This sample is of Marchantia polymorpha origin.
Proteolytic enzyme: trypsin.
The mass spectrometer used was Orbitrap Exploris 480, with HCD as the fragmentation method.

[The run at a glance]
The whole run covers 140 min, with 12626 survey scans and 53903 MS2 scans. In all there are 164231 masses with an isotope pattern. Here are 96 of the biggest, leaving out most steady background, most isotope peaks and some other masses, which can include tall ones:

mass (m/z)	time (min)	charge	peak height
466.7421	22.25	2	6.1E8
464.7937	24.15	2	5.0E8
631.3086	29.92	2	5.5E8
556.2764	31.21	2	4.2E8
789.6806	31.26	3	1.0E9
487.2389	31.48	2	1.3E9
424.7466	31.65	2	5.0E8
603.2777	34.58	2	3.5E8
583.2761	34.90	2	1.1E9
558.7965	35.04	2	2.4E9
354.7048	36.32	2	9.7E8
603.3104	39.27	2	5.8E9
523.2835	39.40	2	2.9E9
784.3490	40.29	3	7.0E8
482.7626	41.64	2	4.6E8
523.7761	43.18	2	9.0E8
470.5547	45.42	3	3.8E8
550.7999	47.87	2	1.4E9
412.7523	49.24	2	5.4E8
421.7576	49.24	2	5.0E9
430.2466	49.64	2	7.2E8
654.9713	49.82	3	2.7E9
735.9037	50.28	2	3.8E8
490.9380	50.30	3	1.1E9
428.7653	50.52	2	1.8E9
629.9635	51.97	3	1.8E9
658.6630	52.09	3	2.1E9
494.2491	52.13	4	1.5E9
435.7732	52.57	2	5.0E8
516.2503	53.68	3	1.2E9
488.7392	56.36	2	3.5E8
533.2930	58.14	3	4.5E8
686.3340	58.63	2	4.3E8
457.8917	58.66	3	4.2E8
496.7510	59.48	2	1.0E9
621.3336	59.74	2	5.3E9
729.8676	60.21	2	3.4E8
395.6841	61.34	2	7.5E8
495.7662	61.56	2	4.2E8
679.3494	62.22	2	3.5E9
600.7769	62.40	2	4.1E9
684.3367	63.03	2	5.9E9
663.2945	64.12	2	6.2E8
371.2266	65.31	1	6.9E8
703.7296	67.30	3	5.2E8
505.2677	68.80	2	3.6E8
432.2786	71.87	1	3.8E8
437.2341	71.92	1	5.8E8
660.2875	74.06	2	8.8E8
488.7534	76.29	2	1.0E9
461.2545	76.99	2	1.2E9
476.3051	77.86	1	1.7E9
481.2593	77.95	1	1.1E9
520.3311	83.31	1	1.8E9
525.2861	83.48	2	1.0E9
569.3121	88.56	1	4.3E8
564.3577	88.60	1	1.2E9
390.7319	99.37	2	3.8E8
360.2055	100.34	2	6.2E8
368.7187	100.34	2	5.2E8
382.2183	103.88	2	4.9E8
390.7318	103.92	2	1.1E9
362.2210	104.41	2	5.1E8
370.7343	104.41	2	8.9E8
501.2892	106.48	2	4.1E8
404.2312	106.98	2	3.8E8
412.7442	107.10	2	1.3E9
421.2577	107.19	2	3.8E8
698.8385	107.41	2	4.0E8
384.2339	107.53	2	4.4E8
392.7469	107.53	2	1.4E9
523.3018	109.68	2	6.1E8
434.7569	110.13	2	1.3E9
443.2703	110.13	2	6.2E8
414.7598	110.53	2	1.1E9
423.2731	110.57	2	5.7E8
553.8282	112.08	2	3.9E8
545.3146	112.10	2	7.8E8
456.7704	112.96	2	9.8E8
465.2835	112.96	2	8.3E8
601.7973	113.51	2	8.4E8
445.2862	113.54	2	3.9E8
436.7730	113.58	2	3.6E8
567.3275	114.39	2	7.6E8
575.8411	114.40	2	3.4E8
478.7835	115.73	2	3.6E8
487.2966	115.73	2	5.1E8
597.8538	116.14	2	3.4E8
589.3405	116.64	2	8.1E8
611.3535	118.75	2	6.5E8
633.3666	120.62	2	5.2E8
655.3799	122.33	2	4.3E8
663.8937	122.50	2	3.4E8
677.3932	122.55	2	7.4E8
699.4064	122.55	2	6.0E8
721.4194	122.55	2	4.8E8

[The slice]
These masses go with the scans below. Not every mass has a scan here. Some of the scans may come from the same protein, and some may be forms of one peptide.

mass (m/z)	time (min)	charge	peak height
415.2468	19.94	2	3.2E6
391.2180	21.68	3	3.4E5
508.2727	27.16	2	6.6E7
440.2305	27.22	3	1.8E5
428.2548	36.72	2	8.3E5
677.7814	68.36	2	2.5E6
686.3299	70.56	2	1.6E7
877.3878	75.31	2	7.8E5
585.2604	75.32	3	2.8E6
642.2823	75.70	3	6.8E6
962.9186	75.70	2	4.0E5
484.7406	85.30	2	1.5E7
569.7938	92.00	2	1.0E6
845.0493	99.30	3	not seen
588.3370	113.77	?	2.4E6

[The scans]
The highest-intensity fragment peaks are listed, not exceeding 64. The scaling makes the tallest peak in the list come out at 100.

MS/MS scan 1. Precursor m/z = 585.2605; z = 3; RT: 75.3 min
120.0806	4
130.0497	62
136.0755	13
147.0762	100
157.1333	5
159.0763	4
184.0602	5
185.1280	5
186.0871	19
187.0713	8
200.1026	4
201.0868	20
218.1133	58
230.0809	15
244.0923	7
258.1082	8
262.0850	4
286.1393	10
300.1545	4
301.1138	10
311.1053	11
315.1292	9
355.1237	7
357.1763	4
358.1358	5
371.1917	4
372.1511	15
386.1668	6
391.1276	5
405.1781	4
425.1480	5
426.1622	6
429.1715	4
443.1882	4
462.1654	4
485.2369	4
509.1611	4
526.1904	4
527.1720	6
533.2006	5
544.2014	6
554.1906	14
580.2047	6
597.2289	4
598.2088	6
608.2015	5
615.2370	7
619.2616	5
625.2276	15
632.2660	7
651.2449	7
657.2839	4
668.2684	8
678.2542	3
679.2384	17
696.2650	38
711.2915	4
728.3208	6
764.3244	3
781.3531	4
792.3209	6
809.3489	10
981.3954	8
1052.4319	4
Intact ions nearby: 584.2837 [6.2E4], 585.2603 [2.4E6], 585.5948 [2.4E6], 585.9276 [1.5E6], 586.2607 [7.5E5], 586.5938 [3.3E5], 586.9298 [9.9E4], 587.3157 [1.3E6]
Candidate sequences:
1) YM[+15.9949]NEAALGDANADAIAQ (confidence 99%)
Protein: Ribulose bisphosphate carboxylase/oxygenase activase, chloroplastic (AXG93_3242s1460, A0A176WIP6)
Fragment annotation:
120.0806	4	?
130.0497	62	y1-17
136.0755	13	imm. Y
147.0762	100	y1
157.1333	5	internal-AL-28
159.0763	4	internal-DA-28
184.0602	5	?
185.1280	5	internal-AL
186.0871	19	internal-AN
187.0713	8	internal-DA
200.1026	4	y2-18
201.0868	20	y2-17
218.1133	58	y2
230.0809	15	?
244.0923	7	internal-NE
258.1082	8	internal-ADA
262.0850	4	internal-M[+15.9949]N
286.1393	10	internal-LGD
300.1545	4	internal-DAI
301.1138	10	internal-DAN
311.1053	11	b2
315.1292	9	internal-NEA
355.1237	7	?
357.1763	4	internal-ALGD
358.1358	5	internal-GDAN
371.1917	4	internal-ADAI
372.1511	15	internal-DANA
386.1668	6	internal-NEAA
391.1276	5	internal-M[+15.9949]NE
405.1781	4	?
425.1480	5	b3
426.1622	6	?
429.1715	4	?
443.1882	4	?
462.1654	4	internal-M[+15.9949]NEA
485.2369	4	?
509.1611	4	?
526.1904	4	?
527.1720	6	?
533.2006	5	?
544.2014	6	?
554.1906	14	b4
580.2047	6	?
597.2289	4	a5
598.2088	6	?
608.2015	5	b5-17
615.2370	7	?
619.2616	5	?
625.2276	15	b5
632.2660	7	b6-64
651.2449	7	?
657.2839	4	?
668.2684	8	a6
678.2542	3	b6-18
679.2384	17	b6-17
696.2650	38	b6
711.2915	4	?
728.3208	6	?
764.3244	3	?
781.3531	4	a7
792.3209	6	b7-17
809.3489	10	b7
981.3954	8	b9
1052.4319	4	b10

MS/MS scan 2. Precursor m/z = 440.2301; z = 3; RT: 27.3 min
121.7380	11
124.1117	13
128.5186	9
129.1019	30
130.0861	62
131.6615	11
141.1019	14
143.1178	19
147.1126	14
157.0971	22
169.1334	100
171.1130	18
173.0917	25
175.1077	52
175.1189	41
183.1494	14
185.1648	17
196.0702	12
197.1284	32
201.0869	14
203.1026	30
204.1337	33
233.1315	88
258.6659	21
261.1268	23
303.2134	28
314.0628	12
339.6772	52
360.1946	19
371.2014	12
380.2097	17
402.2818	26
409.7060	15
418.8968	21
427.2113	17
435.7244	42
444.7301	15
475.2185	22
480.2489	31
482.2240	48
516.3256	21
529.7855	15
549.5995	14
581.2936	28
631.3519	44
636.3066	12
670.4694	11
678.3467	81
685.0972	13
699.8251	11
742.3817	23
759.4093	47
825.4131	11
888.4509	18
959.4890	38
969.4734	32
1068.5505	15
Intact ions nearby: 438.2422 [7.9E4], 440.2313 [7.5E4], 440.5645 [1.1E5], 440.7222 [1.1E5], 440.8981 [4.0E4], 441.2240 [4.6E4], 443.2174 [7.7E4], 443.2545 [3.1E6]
Candidate sequences:
1) M[+15.9949]LVAEQDNVKR (confidence 99%)
Protein: Ribulose bisphosphate carboxylase/oxygenase activase, chloroplastic (AXG93_3242s1460, A0A176WIP6)
Fragment annotation:
121.7380	11	?
124.1117	13	?
128.5186	9	?
129.1019	30	?
130.0861	62	?
131.6615	11	?
141.1019	14	?
143.1178	19	?
147.1126	14	?
157.0971	22	?
169.1334	100	?
171.1130	18	?
173.0917	25	?
175.1077	52	?
175.1189	41	y1
183.1494	14	?
185.1648	17	?
196.0702	12	?
197.1284	32	b2-64
201.0869	14	?
203.1026	30	?
204.1337	33	?
233.1315	88	a2
258.6659	21	y4^2
261.1268	23	b2
303.2134	28	y2
314.0628	12	?
339.6772	52	?
360.1946	19	b3
371.2014	12	y6-18^2
380.2097	17	y6^2
402.2818	26	y3
409.7060	15	?
418.8968	21	parent-64^3
427.2113	17	?
435.7244	42	y7-18^2
444.7301	15	y7^2
475.2185	22	?
480.2489	31	y8^2
482.2240	48	?
516.3256	21	y4
529.7855	15	y9^2
549.5995	14	?
581.2936	28	?
631.3519	44	y5
636.3066	12	?
670.4694	11	?
678.3467	81	?
685.0972	13	?
699.8251	11	?
742.3817	23	y6-17
759.4093	47	y6
825.4131	11	?
888.4509	18	y7
959.4890	38	y8
969.4734	32	?
1068.5505	15	?

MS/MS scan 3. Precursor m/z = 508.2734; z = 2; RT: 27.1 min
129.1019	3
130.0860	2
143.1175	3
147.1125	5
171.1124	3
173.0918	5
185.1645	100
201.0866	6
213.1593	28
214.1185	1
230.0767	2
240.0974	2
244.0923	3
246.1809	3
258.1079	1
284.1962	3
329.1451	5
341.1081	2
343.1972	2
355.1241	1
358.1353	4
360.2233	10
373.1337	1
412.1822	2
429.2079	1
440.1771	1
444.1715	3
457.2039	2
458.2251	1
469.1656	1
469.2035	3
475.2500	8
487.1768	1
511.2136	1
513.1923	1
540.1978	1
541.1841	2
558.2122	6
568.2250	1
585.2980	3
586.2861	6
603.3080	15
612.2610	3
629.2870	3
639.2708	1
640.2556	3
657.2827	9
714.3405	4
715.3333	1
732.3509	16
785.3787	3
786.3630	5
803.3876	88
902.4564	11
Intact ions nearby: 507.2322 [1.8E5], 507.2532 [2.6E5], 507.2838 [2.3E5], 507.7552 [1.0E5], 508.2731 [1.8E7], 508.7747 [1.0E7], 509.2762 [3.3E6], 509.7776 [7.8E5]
Candidate sequences:
1) LVAEQDNVK (confidence 99%)
Protein: Ribulose bisphosphate carboxylase/oxygenase activase, chloroplastic (AXG93_3242s1460, A0A176WIP6)
Fragment annotation:
129.1019	3	y1-18
130.0860	2	y1-17
143.1175	3	internal-VA-28
147.1125	5	y1
171.1124	3	internal-VA
173.0918	5	internal-AE-28
185.1645	100	a2
201.0866	6	internal-AE
213.1593	28	b2
214.1185	1	internal-NV
230.0767	2	internal-DN
240.0974	2	internal-EQ-18
244.0923	3	internal-QD
246.1809	3	y2
258.1079	1	internal-EQ
284.1962	3	b3
329.1451	5	internal-AEQ
341.1081	2	?
343.1972	2	y3-17
355.1241	1	internal-EQD-18
358.1353	4	internal-QDN
360.2233	10	y3
373.1337	1	internal-EQD
412.1822	2	?
429.2079	1	?
440.1771	1	?
444.1715	3	internal-AEQD
457.2039	2	internal-QDNV
458.2251	1	y4-17
469.1656	1	?
469.2035	3	?
475.2500	8	y4
487.1768	1	internal-EQDN
511.2136	1	?
513.1923	1	?
540.1978	1	?
541.1841	2	?
558.2122	6	?
568.2250	1	?
585.2980	3	y5-18
586.2861	6	y5-17
603.3080	15	y5
612.2610	3	?
629.2870	3	?
639.2708	1	?
640.2556	3	?
657.2827	9	?
714.3405	4	y6-18
715.3333	1	?
732.3509	16	y6
785.3787	3	y7-18
786.3630	5	y7-17
803.3876	88	y7
902.4564	11	y8

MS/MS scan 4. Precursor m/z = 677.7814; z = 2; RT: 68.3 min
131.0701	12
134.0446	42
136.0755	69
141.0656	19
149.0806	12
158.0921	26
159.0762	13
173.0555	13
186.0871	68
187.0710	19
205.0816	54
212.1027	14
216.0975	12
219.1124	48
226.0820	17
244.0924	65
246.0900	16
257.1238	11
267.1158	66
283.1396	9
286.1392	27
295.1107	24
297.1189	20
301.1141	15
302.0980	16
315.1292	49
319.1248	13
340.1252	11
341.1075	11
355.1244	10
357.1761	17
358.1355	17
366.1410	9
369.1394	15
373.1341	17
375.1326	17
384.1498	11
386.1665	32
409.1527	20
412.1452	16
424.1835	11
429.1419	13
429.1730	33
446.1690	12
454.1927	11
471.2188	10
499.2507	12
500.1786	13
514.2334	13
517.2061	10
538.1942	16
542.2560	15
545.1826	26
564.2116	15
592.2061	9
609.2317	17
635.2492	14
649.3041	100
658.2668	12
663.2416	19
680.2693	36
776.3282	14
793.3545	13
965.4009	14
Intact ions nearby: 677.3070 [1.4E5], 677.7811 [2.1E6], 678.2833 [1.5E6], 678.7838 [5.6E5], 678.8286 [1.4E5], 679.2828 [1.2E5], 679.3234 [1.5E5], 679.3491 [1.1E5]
Candidate sequences:
1) YMNEAALGDANAD (confidence 99%)
Protein: Ribulose bisphosphate carboxylase/oxygenase activase, chloroplastic (AXG93_3242s1460, A0A176WIP6)
Fragment annotation:
131.0701	12	?
134.0446	42	y1
136.0755	69	imm. Y
141.0656	19	?
149.0806	12	?
158.0921	26	?
159.0762	13	?
173.0555	13	?
186.0871	68	?
187.0710	19	y2-18
205.0816	54	y2
212.1027	14	?
216.0975	12	?
219.1124	48	?
226.0820	17	?
244.0924	65	internal-GDA
246.0900	16	?
257.1238	11	internal-ANA
267.1158	66	a2
283.1396	9	?
286.1392	27	internal-LGD
295.1107	24	b2
297.1189	20	internal-NEA-18
301.1141	15	y3-18
302.0980	16	y3-17
315.1292	49	internal-NEA
319.1248	13	y3
340.1252	11	?
341.1075	11	?
355.1244	10	?
357.1761	17	internal-ALGD
358.1355	17	internal-GDAN
366.1410	9	?
369.1394	15	?
373.1341	17	y4-17
375.1326	17	internal-MNE
384.1498	11	?
386.1665	32	internal-NEAA
409.1527	20	b3
412.1452	16	?
424.1835	11	?
429.1419	13	?
429.1730	33	?
446.1690	12	internal-MNEA
454.1927	11	?
471.2188	10	?
499.2507	12	?
500.1786	13	?
514.2334	13	?
517.2061	10	?
538.1942	16	b4
542.2560	15	?
545.1826	26	y6-17
564.2116	15	?
592.2061	9	b5-17
609.2317	17	b5
635.2492	14	?
649.3041	100	?
658.2668	12	y7-17
663.2416	19	b6-17
680.2693	36	b6
776.3282	14	b7-17
793.3545	13	b7
965.4009	14	b9

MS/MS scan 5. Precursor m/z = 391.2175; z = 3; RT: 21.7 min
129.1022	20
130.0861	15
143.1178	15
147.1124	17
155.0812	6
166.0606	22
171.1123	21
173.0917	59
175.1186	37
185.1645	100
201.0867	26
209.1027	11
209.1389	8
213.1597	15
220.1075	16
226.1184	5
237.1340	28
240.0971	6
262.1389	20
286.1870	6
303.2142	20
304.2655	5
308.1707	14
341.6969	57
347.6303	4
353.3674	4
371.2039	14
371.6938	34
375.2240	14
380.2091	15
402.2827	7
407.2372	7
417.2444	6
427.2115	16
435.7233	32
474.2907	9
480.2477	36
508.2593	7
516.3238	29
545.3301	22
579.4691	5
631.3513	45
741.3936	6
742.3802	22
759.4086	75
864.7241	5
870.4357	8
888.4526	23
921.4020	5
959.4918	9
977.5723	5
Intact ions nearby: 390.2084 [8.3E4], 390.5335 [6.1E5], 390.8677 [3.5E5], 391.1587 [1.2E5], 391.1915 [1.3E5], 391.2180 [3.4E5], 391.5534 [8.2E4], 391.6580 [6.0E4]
Against scan 3, this peptide measures about 156.10 Da heavier. Recurring here: scan 3's b2. Moved by the same mass: that scan's y1 to 303.21 (y2 here), y2 to 402.28 (y3 here), y3 to 516.32 (y4 here), y4 to 631.35 (y5 here), y5 to 759.41 (y6 here).
Candidate sequences:
1) LVAEQDNVKR (confidence 99%)
Protein: Ribulose bisphosphate carboxylase/oxygenase activase, chloroplastic (AXG93_3242s1460, A0A176WIP6)
Fragment annotation:
129.1022	20	?
130.0861	15	?
143.1178	15	internal-VA-28
147.1124	17	?
155.0812	6	?
166.0606	22	?
171.1123	21	internal-VA
173.0917	59	internal-AE-28
175.1186	37	y1
185.1645	100	a2
201.0867	26	internal-AE
209.1027	11	?
209.1389	8	?
213.1597	15	b2
220.1075	16	?
226.1184	5	?
237.1340	28	?
240.0971	6	?
262.1389	20	?
286.1870	6	y2-17
303.2142	20	y2
304.2655	5	?
308.1707	14	?
341.6969	57	?
347.6303	4	?
353.3674	4	?
371.2039	14	y6-18^2
371.6938	34	y6-17^2
375.2240	14	?
380.2091	15	y6^2
402.2827	7	y3
407.2372	7	?
417.2444	6	?
427.2115	16	?
435.7233	32	y7-18^2
474.2907	9	?
480.2477	36	y8^2
508.2593	7	?
516.3238	29	y4
545.3301	22	?
579.4691	5	?
631.3513	45	y5
741.3936	6	y6-18
742.3802	22	y6-17
759.4086	75	y6
864.7241	5	?
870.4357	8	y7-18
888.4526	23	y7
921.4020	5	?
959.4918	9	y8
977.5723	5	?

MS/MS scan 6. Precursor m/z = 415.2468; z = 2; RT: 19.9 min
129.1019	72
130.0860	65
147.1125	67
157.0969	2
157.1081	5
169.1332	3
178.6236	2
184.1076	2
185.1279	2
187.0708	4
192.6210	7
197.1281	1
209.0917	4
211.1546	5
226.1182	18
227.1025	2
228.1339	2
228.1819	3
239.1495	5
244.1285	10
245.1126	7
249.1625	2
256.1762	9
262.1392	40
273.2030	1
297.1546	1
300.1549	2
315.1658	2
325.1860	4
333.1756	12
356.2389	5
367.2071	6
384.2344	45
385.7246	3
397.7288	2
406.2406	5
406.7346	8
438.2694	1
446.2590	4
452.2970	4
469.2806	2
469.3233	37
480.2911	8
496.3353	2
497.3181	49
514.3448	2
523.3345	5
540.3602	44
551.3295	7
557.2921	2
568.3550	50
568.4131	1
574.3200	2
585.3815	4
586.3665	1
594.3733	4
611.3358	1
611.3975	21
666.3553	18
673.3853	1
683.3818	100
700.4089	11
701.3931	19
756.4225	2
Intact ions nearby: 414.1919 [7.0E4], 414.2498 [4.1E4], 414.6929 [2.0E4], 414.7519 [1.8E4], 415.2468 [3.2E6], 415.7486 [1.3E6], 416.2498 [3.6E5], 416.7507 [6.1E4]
Candidate sequences:
1) RVQLADK (confidence 99%)
Protein: Ribulose bisphosphate carboxylase/oxygenase activase, chloroplastic (AXG93_3242s1460, A0A176WIP6)
Fragment annotation:
129.1019	72	y1-18
130.0860	65	y1-17
147.1125	67	y1
157.0969	2	?
157.1081	5	?
169.1332	3	?
178.6236	2	?
184.1076	2	?
185.1279	2	internal-LA
187.0708	4	internal-AD
192.6210	7	?
197.1281	1	?
209.0917	4	?
211.1546	5	?
226.1182	18	?
227.1025	2	?
228.1339	2	internal-VQ
228.1819	3	a2
239.1495	5	b2-17
244.1285	10	y2-18
245.1126	7	y2-17
249.1625	2	b4^2
256.1762	9	b2
262.1392	40	y2
273.2030	1	?
297.1546	1	?
300.1549	2	internal-LAD
315.1658	2	y3-18
325.1860	4	?
333.1756	12	y3
356.2389	5	a3
367.2071	6	b3-17
384.2344	45	b3
385.7246	3	?
397.7288	2	?
406.2406	5	parent-18^2
406.7346	8	parent-17^2
438.2694	1	?
446.2590	4	y4
452.2970	4	?
469.2806	2	?
469.3233	37	a4
480.2911	8	b4-17
496.3353	2	?
497.3181	49	b4
514.3448	2	?
523.3345	5	?
540.3602	44	a5
551.3295	7	b5-17
557.2921	2	y5-17
568.3550	50	b5
568.4131	1	?
574.3200	2	y5
585.3815	4	?
586.3665	1	?
594.3733	4	?
611.3358	1	?
611.3975	21	?
666.3553	18	b6-17
673.3853	1	y6
683.3818	100	b6
700.4089	11	?
701.3931	19	?
756.4225	2	?

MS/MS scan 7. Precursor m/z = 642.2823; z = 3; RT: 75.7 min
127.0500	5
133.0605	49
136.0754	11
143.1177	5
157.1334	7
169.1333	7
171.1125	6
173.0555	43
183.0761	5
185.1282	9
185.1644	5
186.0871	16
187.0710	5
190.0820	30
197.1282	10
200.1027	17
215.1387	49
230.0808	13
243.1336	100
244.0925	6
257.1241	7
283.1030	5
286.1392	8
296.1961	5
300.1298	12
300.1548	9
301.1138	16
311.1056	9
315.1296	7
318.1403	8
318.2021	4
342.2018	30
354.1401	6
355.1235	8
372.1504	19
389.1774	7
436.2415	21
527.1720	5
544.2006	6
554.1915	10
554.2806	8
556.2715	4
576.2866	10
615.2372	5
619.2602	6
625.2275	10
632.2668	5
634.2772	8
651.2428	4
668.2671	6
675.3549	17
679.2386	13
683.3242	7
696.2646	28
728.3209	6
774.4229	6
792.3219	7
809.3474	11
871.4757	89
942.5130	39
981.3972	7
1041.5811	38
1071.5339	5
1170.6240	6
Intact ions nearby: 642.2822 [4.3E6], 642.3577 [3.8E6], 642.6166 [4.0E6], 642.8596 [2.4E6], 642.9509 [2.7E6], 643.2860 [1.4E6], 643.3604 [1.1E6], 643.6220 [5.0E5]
Compared with scan 1, the neutral mass is about 171.07 Da heavier. The peaks in common include scan 1's b2, b4, b5, b6, b7 and b9. Shifted by that mass: scan 1's y1 to 318.14 (y3 here), y2 to 389.18 (y4 here).
Candidate sequences:
1) YM[+15.9949]NEAALGDANADAIAQGN (confidence 99%)
Protein: Ribulose bisphosphate carboxylase/oxygenase activase, chloroplastic (AXG93_3242s1460, A0A176WIP6)
Fragment annotation:
127.0500	5	?
133.0605	49	y1
136.0754	11	imm. Y
143.1177	5	?
157.1334	7	?
169.1333	7	?
171.1125	6	?
173.0555	43	y2-17
183.0761	5	?
185.1282	9	?
185.1644	5	?
186.0871	16	?
187.0710	5	?
190.0820	30	y2
197.1282	10	?
200.1027	17	?
215.1387	49	?
230.0808	13	?
243.1336	100	?
244.0925	6	internal-GDA
257.1241	7	internal-ANA
283.1030	5	?
286.1392	8	internal-LGD
296.1961	5	?
300.1298	12	y3-18
300.1548	9	internal-DAI
301.1138	16	y3-17
311.1056	9	b2
315.1296	7	internal-NEA
318.1403	8	y3
318.2021	4	?
342.2018	30	?
354.1401	6	?
355.1235	8	?
372.1504	19	y4-17
389.1774	7	y4
436.2415	21	?
527.1720	5	?
544.2006	6	?
554.1915	10	b4
554.2806	8	?
556.2715	4	y6-17
576.2866	10	?
615.2372	5	?
619.2602	6	?
625.2275	10	b5
632.2668	5	b6-64
634.2772	8	?
651.2428	4	?
668.2671	6	a6
675.3549	17	?
679.2386	13	b6-17
683.3242	7	?
696.2646	28	b6
728.3209	6	?
774.4229	6	?
792.3219	7	b7-17
809.3474	11	b7
871.4757	89	?
942.5130	39	?
981.3972	7	b9
1041.5811	38	?
1071.5339	5	?
1170.6240	6	?

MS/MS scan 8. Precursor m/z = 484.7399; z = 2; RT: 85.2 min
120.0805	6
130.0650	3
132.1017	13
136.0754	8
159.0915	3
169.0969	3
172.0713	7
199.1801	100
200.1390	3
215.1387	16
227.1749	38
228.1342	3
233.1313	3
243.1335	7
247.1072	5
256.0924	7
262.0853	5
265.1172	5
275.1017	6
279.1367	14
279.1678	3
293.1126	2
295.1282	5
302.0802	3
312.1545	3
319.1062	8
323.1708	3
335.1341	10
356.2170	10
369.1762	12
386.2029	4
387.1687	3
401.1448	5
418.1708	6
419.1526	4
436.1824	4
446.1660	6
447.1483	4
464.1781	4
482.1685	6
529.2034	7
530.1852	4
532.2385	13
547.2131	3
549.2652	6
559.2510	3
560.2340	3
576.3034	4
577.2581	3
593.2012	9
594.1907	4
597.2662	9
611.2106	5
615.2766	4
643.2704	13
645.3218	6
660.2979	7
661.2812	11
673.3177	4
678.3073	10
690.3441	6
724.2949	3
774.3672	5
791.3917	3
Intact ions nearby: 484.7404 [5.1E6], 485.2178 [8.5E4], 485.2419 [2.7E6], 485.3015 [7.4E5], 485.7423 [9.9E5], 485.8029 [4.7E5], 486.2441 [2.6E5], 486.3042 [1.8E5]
Candidate sequences:
1) LLEYGNM[+15.9949]L (confidence 99%)
Protein: Ribulose bisphosphate carboxylase/oxygenase activase, chloroplastic (AXG93_3242s1460, A0A176WIP6)
Fragment annotation:
120.0805	6	?
130.0650	3	?
132.1017	13	y1
136.0754	8	imm. Y
159.0915	3	?
169.0969	3	?
172.0713	7	?
199.1801	100	a2
200.1390	3	?
215.1387	16	y2-64
227.1749	38	b2
228.1342	3	?
233.1313	3	?
243.1335	7	?
247.1072	5	?
256.0924	7	?
262.0853	5	?
265.1172	5	?
275.1017	6	?
279.1367	14	y2
279.1678	3	?
293.1126	2	?
295.1282	5	?
302.0802	3	?
312.1545	3	?
319.1062	8	internal-GNM[+15.9949]
323.1708	3	?
335.1341	10	internal-YGN
356.2170	10	b3
369.1762	12	?
386.2029	4	y4-64
387.1687	3	?
401.1448	5	?
418.1708	6	?
419.1526	4	?
436.1824	4	?
446.1660	6	?
447.1483	4	?
464.1781	4	internal-EYGN
482.1685	6	internal-YGNM[+15.9949]
529.2034	7	?
530.1852	4	?
532.2385	13	?
547.2131	3	?
549.2652	6	y5-64
559.2510	3	?
560.2340	3	?
576.3034	4	b5
577.2581	3	?
593.2012	9	?
594.1907	4	?
597.2662	9	?
611.2106	5	?
615.2766	4	?
643.2704	13	?
645.3218	6	?
660.2979	7	?
661.2812	11	?
673.3177	4	b6-17
678.3073	10	y6-64
690.3441	6	b6
724.2949	3	y6-18
774.3672	5	?
791.3917	3	y7-64

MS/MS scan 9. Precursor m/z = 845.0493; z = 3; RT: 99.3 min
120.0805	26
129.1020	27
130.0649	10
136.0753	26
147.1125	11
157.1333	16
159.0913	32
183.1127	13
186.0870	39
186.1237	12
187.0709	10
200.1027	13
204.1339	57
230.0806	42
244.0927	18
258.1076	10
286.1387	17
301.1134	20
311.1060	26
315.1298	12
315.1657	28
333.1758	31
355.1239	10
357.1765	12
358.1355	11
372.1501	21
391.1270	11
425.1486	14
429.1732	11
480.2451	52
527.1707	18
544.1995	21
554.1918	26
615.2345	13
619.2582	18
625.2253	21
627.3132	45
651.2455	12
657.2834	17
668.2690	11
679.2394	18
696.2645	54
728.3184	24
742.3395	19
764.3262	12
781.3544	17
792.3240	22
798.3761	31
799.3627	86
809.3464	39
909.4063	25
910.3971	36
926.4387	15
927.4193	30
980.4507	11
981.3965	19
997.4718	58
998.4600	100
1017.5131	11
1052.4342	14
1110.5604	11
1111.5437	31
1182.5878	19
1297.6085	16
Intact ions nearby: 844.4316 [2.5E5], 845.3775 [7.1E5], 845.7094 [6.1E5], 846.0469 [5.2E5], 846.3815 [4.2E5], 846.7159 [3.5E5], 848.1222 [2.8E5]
Relative to scan 7, this peptide measures about 608.30 Da heavier. The peaks in common include scan 7's b2, b4, b5, b6, b7 and b9. Moved by the same mass: that scan's y2 to 798.38 (y7 here), y3 to 926.44 (y8 here), y4 to 997.47 (y9 here).
Candidate sequences:
1) YM[+15.9949]NEAALGDANADAIAQGNFFEGK (confidence 99%)
Protein: Ribulose bisphosphate carboxylase/oxygenase activase, chloroplastic (AXG93_3242s1460, A0A176WIP6)
Fragment annotation:
120.0805	26	imm. F
129.1020	27	y1-18
130.0649	10	?
136.0753	26	imm. Y
147.1125	11	y1
157.1333	16	?
159.0913	32	?
183.1127	13	?
186.0870	39	internal-AN
186.1237	12	y2-18
187.0709	10	internal-DA
200.1027	13	internal-AQ
204.1339	57	y2
230.0806	42	?
244.0927	18	internal-NE
258.1076	10	internal-ADA
286.1387	17	internal-LGD
301.1134	20	internal-DAN
311.1060	26	b2
315.1298	12	internal-NEA
315.1657	28	y3-18
333.1758	31	y3
355.1239	10	?
357.1765	12	internal-ALGD
358.1355	11	internal-GDAN
372.1501	21	internal-DANA
391.1270	11	internal-M[+15.9949]NE
425.1486	14	b3
429.1732	11	?
480.2451	52	y4
527.1707	18	?
544.1995	21	?
554.1918	26	b4
615.2345	13	?
619.2582	18	?
625.2253	21	b5
627.3132	45	y5
651.2455	12	?
657.2834	17	?
668.2690	11	a6
679.2394	18	b6-17
696.2645	54	b6
728.3184	24	?
742.3395	19	?
764.3262	12	?
781.3544	17	y7-17
792.3240	22	b7-17
798.3761	31	y7
799.3627	86	?
809.3464	39	b7
909.4063	25	y8-17
910.3971	36	?
926.4387	15	y8
927.4193	30	?
980.4507	11	y9-17
981.3965	19	b9
997.4718	58	y9
998.4600	100	?
1017.5131	11	?
1052.4342	14	b10
1110.5604	11	y10
1111.5437	31	?
1182.5878	19	?
1297.6085	16	?

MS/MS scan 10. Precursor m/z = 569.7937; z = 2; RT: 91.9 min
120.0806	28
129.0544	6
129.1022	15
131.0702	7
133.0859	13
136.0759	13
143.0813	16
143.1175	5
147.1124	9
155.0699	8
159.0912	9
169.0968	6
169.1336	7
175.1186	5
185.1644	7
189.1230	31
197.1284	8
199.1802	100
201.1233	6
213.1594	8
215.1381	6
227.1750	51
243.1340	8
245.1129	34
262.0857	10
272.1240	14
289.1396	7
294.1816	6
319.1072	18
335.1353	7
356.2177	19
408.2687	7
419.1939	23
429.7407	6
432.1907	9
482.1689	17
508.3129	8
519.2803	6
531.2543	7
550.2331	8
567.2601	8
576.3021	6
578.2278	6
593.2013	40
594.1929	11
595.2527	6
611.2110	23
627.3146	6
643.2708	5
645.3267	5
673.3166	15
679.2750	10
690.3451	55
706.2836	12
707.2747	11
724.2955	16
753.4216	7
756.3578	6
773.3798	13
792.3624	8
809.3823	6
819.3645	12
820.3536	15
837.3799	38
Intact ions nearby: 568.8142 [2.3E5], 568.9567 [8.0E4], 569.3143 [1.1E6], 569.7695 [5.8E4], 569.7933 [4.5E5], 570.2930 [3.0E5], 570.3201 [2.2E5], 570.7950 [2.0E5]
Against scan 8, the neutral mass is about 170.11 Da heavier. Recurring here: scan 8's b2, b3, b5 and b6.
Candidate sequences:
1) LLEYGNM[+15.9949]LVA (confidence 99%)
Protein: Ribulose bisphosphate carboxylase/oxygenase activase, chloroplastic (AXG93_3242s1460, A0A176WIP6)
Fragment annotation:
120.0806	28	?
129.0544	6	?
129.1022	15	?
131.0702	7	?
133.0859	13	?
136.0759	13	imm. Y
143.0813	16	?
143.1175	5	?
147.1124	9	?
155.0699	8	?
159.0912	9	?
169.0968	6	?
169.1336	7	?
175.1186	5	?
185.1644	7	?
189.1230	31	y2
197.1284	8	?
199.1802	100	a2
201.1233	6	?
213.1594	8	?
215.1381	6	?
227.1750	51	b2
243.1340	8	?
245.1129	34	?
262.0857	10	?
272.1240	14	?
289.1396	7	?
294.1816	6	?
319.1072	18	internal-GNM[+15.9949]
335.1353	7	internal-YGN
356.2177	19	b3
408.2687	7	?
419.1939	23	?
429.7407	6	?
432.1907	9	internal-GNM[+15.9949]L
482.1689	17	internal-YGNM[+15.9949]
508.3129	8	?
519.2803	6	b4
531.2543	7	?
550.2331	8	?
567.2601	8	?
576.3021	6	b5
578.2278	6	?
593.2013	40	?
594.1929	11	?
595.2527	6	?
611.2110	23	?
627.3146	6	?
643.2708	5	?
645.3267	5	?
673.3166	15	b6-17
679.2750	10	?
690.3451	55	b6
706.2836	12	?
707.2747	11	?
724.2955	16	?
753.4216	7	?
756.3578	6	?
773.3798	13	b7-64
792.3624	8	?
809.3823	6	a7
819.3645	12	b7-18
820.3536	15	b7-17
837.3799	38	b7

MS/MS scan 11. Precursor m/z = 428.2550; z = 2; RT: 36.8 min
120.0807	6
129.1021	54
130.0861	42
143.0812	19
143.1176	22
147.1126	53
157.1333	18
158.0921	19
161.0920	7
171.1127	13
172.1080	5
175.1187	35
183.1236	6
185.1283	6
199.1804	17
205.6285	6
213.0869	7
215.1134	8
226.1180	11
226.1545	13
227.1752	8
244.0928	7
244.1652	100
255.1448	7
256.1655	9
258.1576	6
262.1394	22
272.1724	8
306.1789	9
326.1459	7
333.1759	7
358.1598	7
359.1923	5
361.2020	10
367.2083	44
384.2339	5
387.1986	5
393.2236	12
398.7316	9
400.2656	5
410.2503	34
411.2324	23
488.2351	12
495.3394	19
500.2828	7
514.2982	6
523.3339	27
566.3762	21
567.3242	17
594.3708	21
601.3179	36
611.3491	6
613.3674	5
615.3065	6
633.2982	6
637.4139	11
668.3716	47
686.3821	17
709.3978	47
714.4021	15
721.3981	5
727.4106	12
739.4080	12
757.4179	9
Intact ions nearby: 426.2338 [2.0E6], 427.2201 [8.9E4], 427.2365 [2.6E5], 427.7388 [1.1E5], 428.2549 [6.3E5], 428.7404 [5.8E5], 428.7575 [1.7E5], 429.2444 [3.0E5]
Against scan 6, this peptide measures about 26.02 Da heavier. Recurring here: that scan's y1, y2 and y3. Shifted by that mass: that scan's b3 to 410.25, b4 to 523.33, b5 to 594.37, b6 to 709.40.
Candidate sequences:
1) [+26.0157]-RVQLADK (confidence 80%)
Protein: Ribulose bisphosphate carboxylase/oxygenase activase, chloroplastic (AXG93_3242s1460, A0A176WIP6), if the peptide is right
Fragment annotation:
120.0807	6	?
129.1021	54	y1-18
130.0861	42	y1-17
143.0812	19	?
143.1176	22	?
147.1126	53	y1
157.1333	18	?
158.0921	19	?
161.0920	7	?
171.1127	13	?
172.1080	5	?
175.1187	35	?
183.1236	6	b1
185.1283	6	?
199.1804	17	?
205.6285	6	?
213.0869	7	?
215.1134	8	?
226.1180	11	?
226.1545	13	?
227.1752	8	?
244.0928	7	?
244.1652	100	?
255.1448	7	?
256.1655	9	?
258.1576	6	?
262.1394	22	y2
272.1724	8	?
306.1789	9	?
326.1459	7	?
333.1759	7	y3
358.1598	7	?
359.1923	5	?
361.2020	10	?
367.2083	44	?
384.2339	5	?
387.1986	5	?
393.2236	12	b3-17
398.7316	9	?
400.2656	5	?
410.2503	34	b3
411.2324	23	?
488.2351	12	?
495.3394	19	a4
500.2828	7	?
514.2982	6	?
523.3339	27	b4
566.3762	21	a5
567.3242	17	?
594.3708	21	b5
601.3179	36	?
611.3491	6	?
613.3674	5	?
615.3065	6	?
633.2982	6	?
637.4139	11	?
668.3716	47	?
686.3821	17	?
709.3978	47	b6
714.4021	15	?
721.3981	5	?
727.4106	12	?
739.4080	12	?
757.4179	9	?

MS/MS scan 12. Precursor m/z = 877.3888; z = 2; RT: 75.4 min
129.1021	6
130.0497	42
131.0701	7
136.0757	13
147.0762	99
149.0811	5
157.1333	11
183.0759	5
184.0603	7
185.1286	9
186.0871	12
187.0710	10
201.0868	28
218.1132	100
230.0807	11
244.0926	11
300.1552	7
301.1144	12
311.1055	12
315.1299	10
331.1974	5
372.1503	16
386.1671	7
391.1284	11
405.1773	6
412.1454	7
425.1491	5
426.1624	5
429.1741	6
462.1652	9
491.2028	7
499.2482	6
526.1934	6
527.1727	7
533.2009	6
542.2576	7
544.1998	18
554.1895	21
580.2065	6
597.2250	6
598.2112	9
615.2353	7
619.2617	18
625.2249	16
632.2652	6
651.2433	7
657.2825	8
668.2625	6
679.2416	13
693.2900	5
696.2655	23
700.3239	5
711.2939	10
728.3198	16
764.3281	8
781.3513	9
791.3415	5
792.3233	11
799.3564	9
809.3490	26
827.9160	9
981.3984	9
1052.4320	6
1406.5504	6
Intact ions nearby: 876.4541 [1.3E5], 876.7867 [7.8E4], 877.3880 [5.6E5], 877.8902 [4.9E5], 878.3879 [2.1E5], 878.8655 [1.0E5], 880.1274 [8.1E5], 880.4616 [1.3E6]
The same neutral mass as scan 1, in a different charge state and at about the same time. The peaks in common include that scan's b4, b5, b6, b7, b9, b10, y1 and y2.
Candidate sequences:
1) YM[+15.9949]NEAALGDANADAIAQ (confidence 99%)
Protein: Ribulose bisphosphate carboxylase/oxygenase activase, chloroplastic (AXG93_3242s1460, A0A176WIP6)
Fragment annotation:
129.1021	6	?
130.0497	42	y1-17
131.0701	7	?
136.0757	13	imm. Y
147.0762	99	y1
149.0811	5	?
157.1333	11	internal-AL-28
183.0759	5	?
184.0603	7	?
185.1286	9	internal-AL
186.0871	12	internal-AN
187.0710	10	internal-DA
201.0868	28	y2-17
218.1132	100	y2
230.0807	11	?
244.0926	11	internal-NE
300.1552	7	internal-DAI
301.1144	12	internal-DAN
311.1055	12	b2
315.1299	10	internal-NEA
331.1974	5	y3
372.1503	16	internal-DANA
386.1671	7	internal-NEAA
391.1284	11	internal-M[+15.9949]NE
405.1773	6	?
412.1454	7	?
425.1491	5	b3
426.1624	5	?
429.1741	6	?
462.1652	9	internal-M[+15.9949]NEA
491.2028	7	?
499.2482	6	y5-18
526.1934	6	a4
527.1727	7	?
533.2009	6	?
542.2576	7	?
544.1998	18	?
554.1895	21	b4
580.2065	6	?
597.2250	6	?
598.2112	9	?
615.2353	7	?
619.2617	18	?
625.2249	16	b5
632.2652	6	b6-64
651.2433	7	?
657.2825	8	?
668.2625	6	?
679.2416	13	b6-17
693.2900	5	?
696.2655	23	b6
700.3239	5	?
711.2939	10	?
728.3198	16	?
764.3281	8	?
781.3513	9	a7
791.3415	5	b7-18
792.3233	11	b7-17
799.3564	9	?
809.3490	26	b7
827.9160	9	?
981.3984	9	b9
1052.4320	6	b10
1406.5504	6	b14-17

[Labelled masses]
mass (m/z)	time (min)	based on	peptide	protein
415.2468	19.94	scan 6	RVQLADK	Ribulose bisphosphate carboxylase/oxygenase activase, chloroplastic (A0A176WIP6)
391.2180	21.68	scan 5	LVAEQDNVKR	Ribulose bisphosphate carboxylase/oxygenase activase, chloroplastic (A0A176WIP6)
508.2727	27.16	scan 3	LVAEQDNVK	Ribulose bisphosphate carboxylase/oxygenase activase, chloroplastic (A0A176WIP6)
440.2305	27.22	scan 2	M[+15.9949]LVAEQDNVKR	Ribulose bisphosphate carboxylase/oxygenase activase, chloroplastic (A0A176WIP6)
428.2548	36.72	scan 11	[+26.0157]-RVQLADK (uncertain)	Ribulose bisphosphate carboxylase/oxygenase activase, chloroplastic (A0A176WIP6), if the peptide is right
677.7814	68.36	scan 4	YMNEAALGDANAD	Ribulose bisphosphate carboxylase/oxygenase activase, chloroplastic (A0A176WIP6)
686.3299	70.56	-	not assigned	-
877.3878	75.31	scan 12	YM[+15.9949]NEAALGDANADAIAQ	Ribulose bisphosphate carboxylase/oxygenase activase, chloroplastic (A0A176WIP6)
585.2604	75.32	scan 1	YM[+15.9949]NEAALGDANADAIAQ	Ribulose bisphosphate carboxylase/oxygenase activase, chloroplastic (A0A176WIP6)
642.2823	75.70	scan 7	YM[+15.9949]NEAALGDANADAIAQGN	Ribulose bisphosphate carboxylase/oxygenase activase, chloroplastic (A0A176WIP6)
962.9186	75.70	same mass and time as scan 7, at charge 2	YM[+15.9949]NEAALGDANADAIAQGN	Ribulose bisphosphate carboxylase/oxygenase activase, chloroplastic (A0A176WIP6)
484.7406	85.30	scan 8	LLEYGNM[+15.9949]L	Ribulose bisphosphate carboxylase/oxygenase activase, chloroplastic (A0A176WIP6)
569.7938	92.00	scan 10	LLEYGNM[+15.9949]LVA	Ribulose bisphosphate carboxylase/oxygenase activase, chloroplastic (A0A176WIP6)
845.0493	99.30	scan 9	YM[+15.9949]NEAALGDANADAIAQGNFFEGK	Ribulose bisphosphate carboxylase/oxygenase activase, chloroplastic (A0A176WIP6)
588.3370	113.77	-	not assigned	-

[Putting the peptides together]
- Scans 1, 2, 3, 4, 5, 6, 7, 8, 9, 10 and 12: 10 peptides of Ribulose bisphosphate carboxylase/oxygenase activase, chloroplastic (AXG93_3242s1460, A0A176WIP6). These scans cover residues 394-440 of its 479 residues. Scan 11 may belong here too.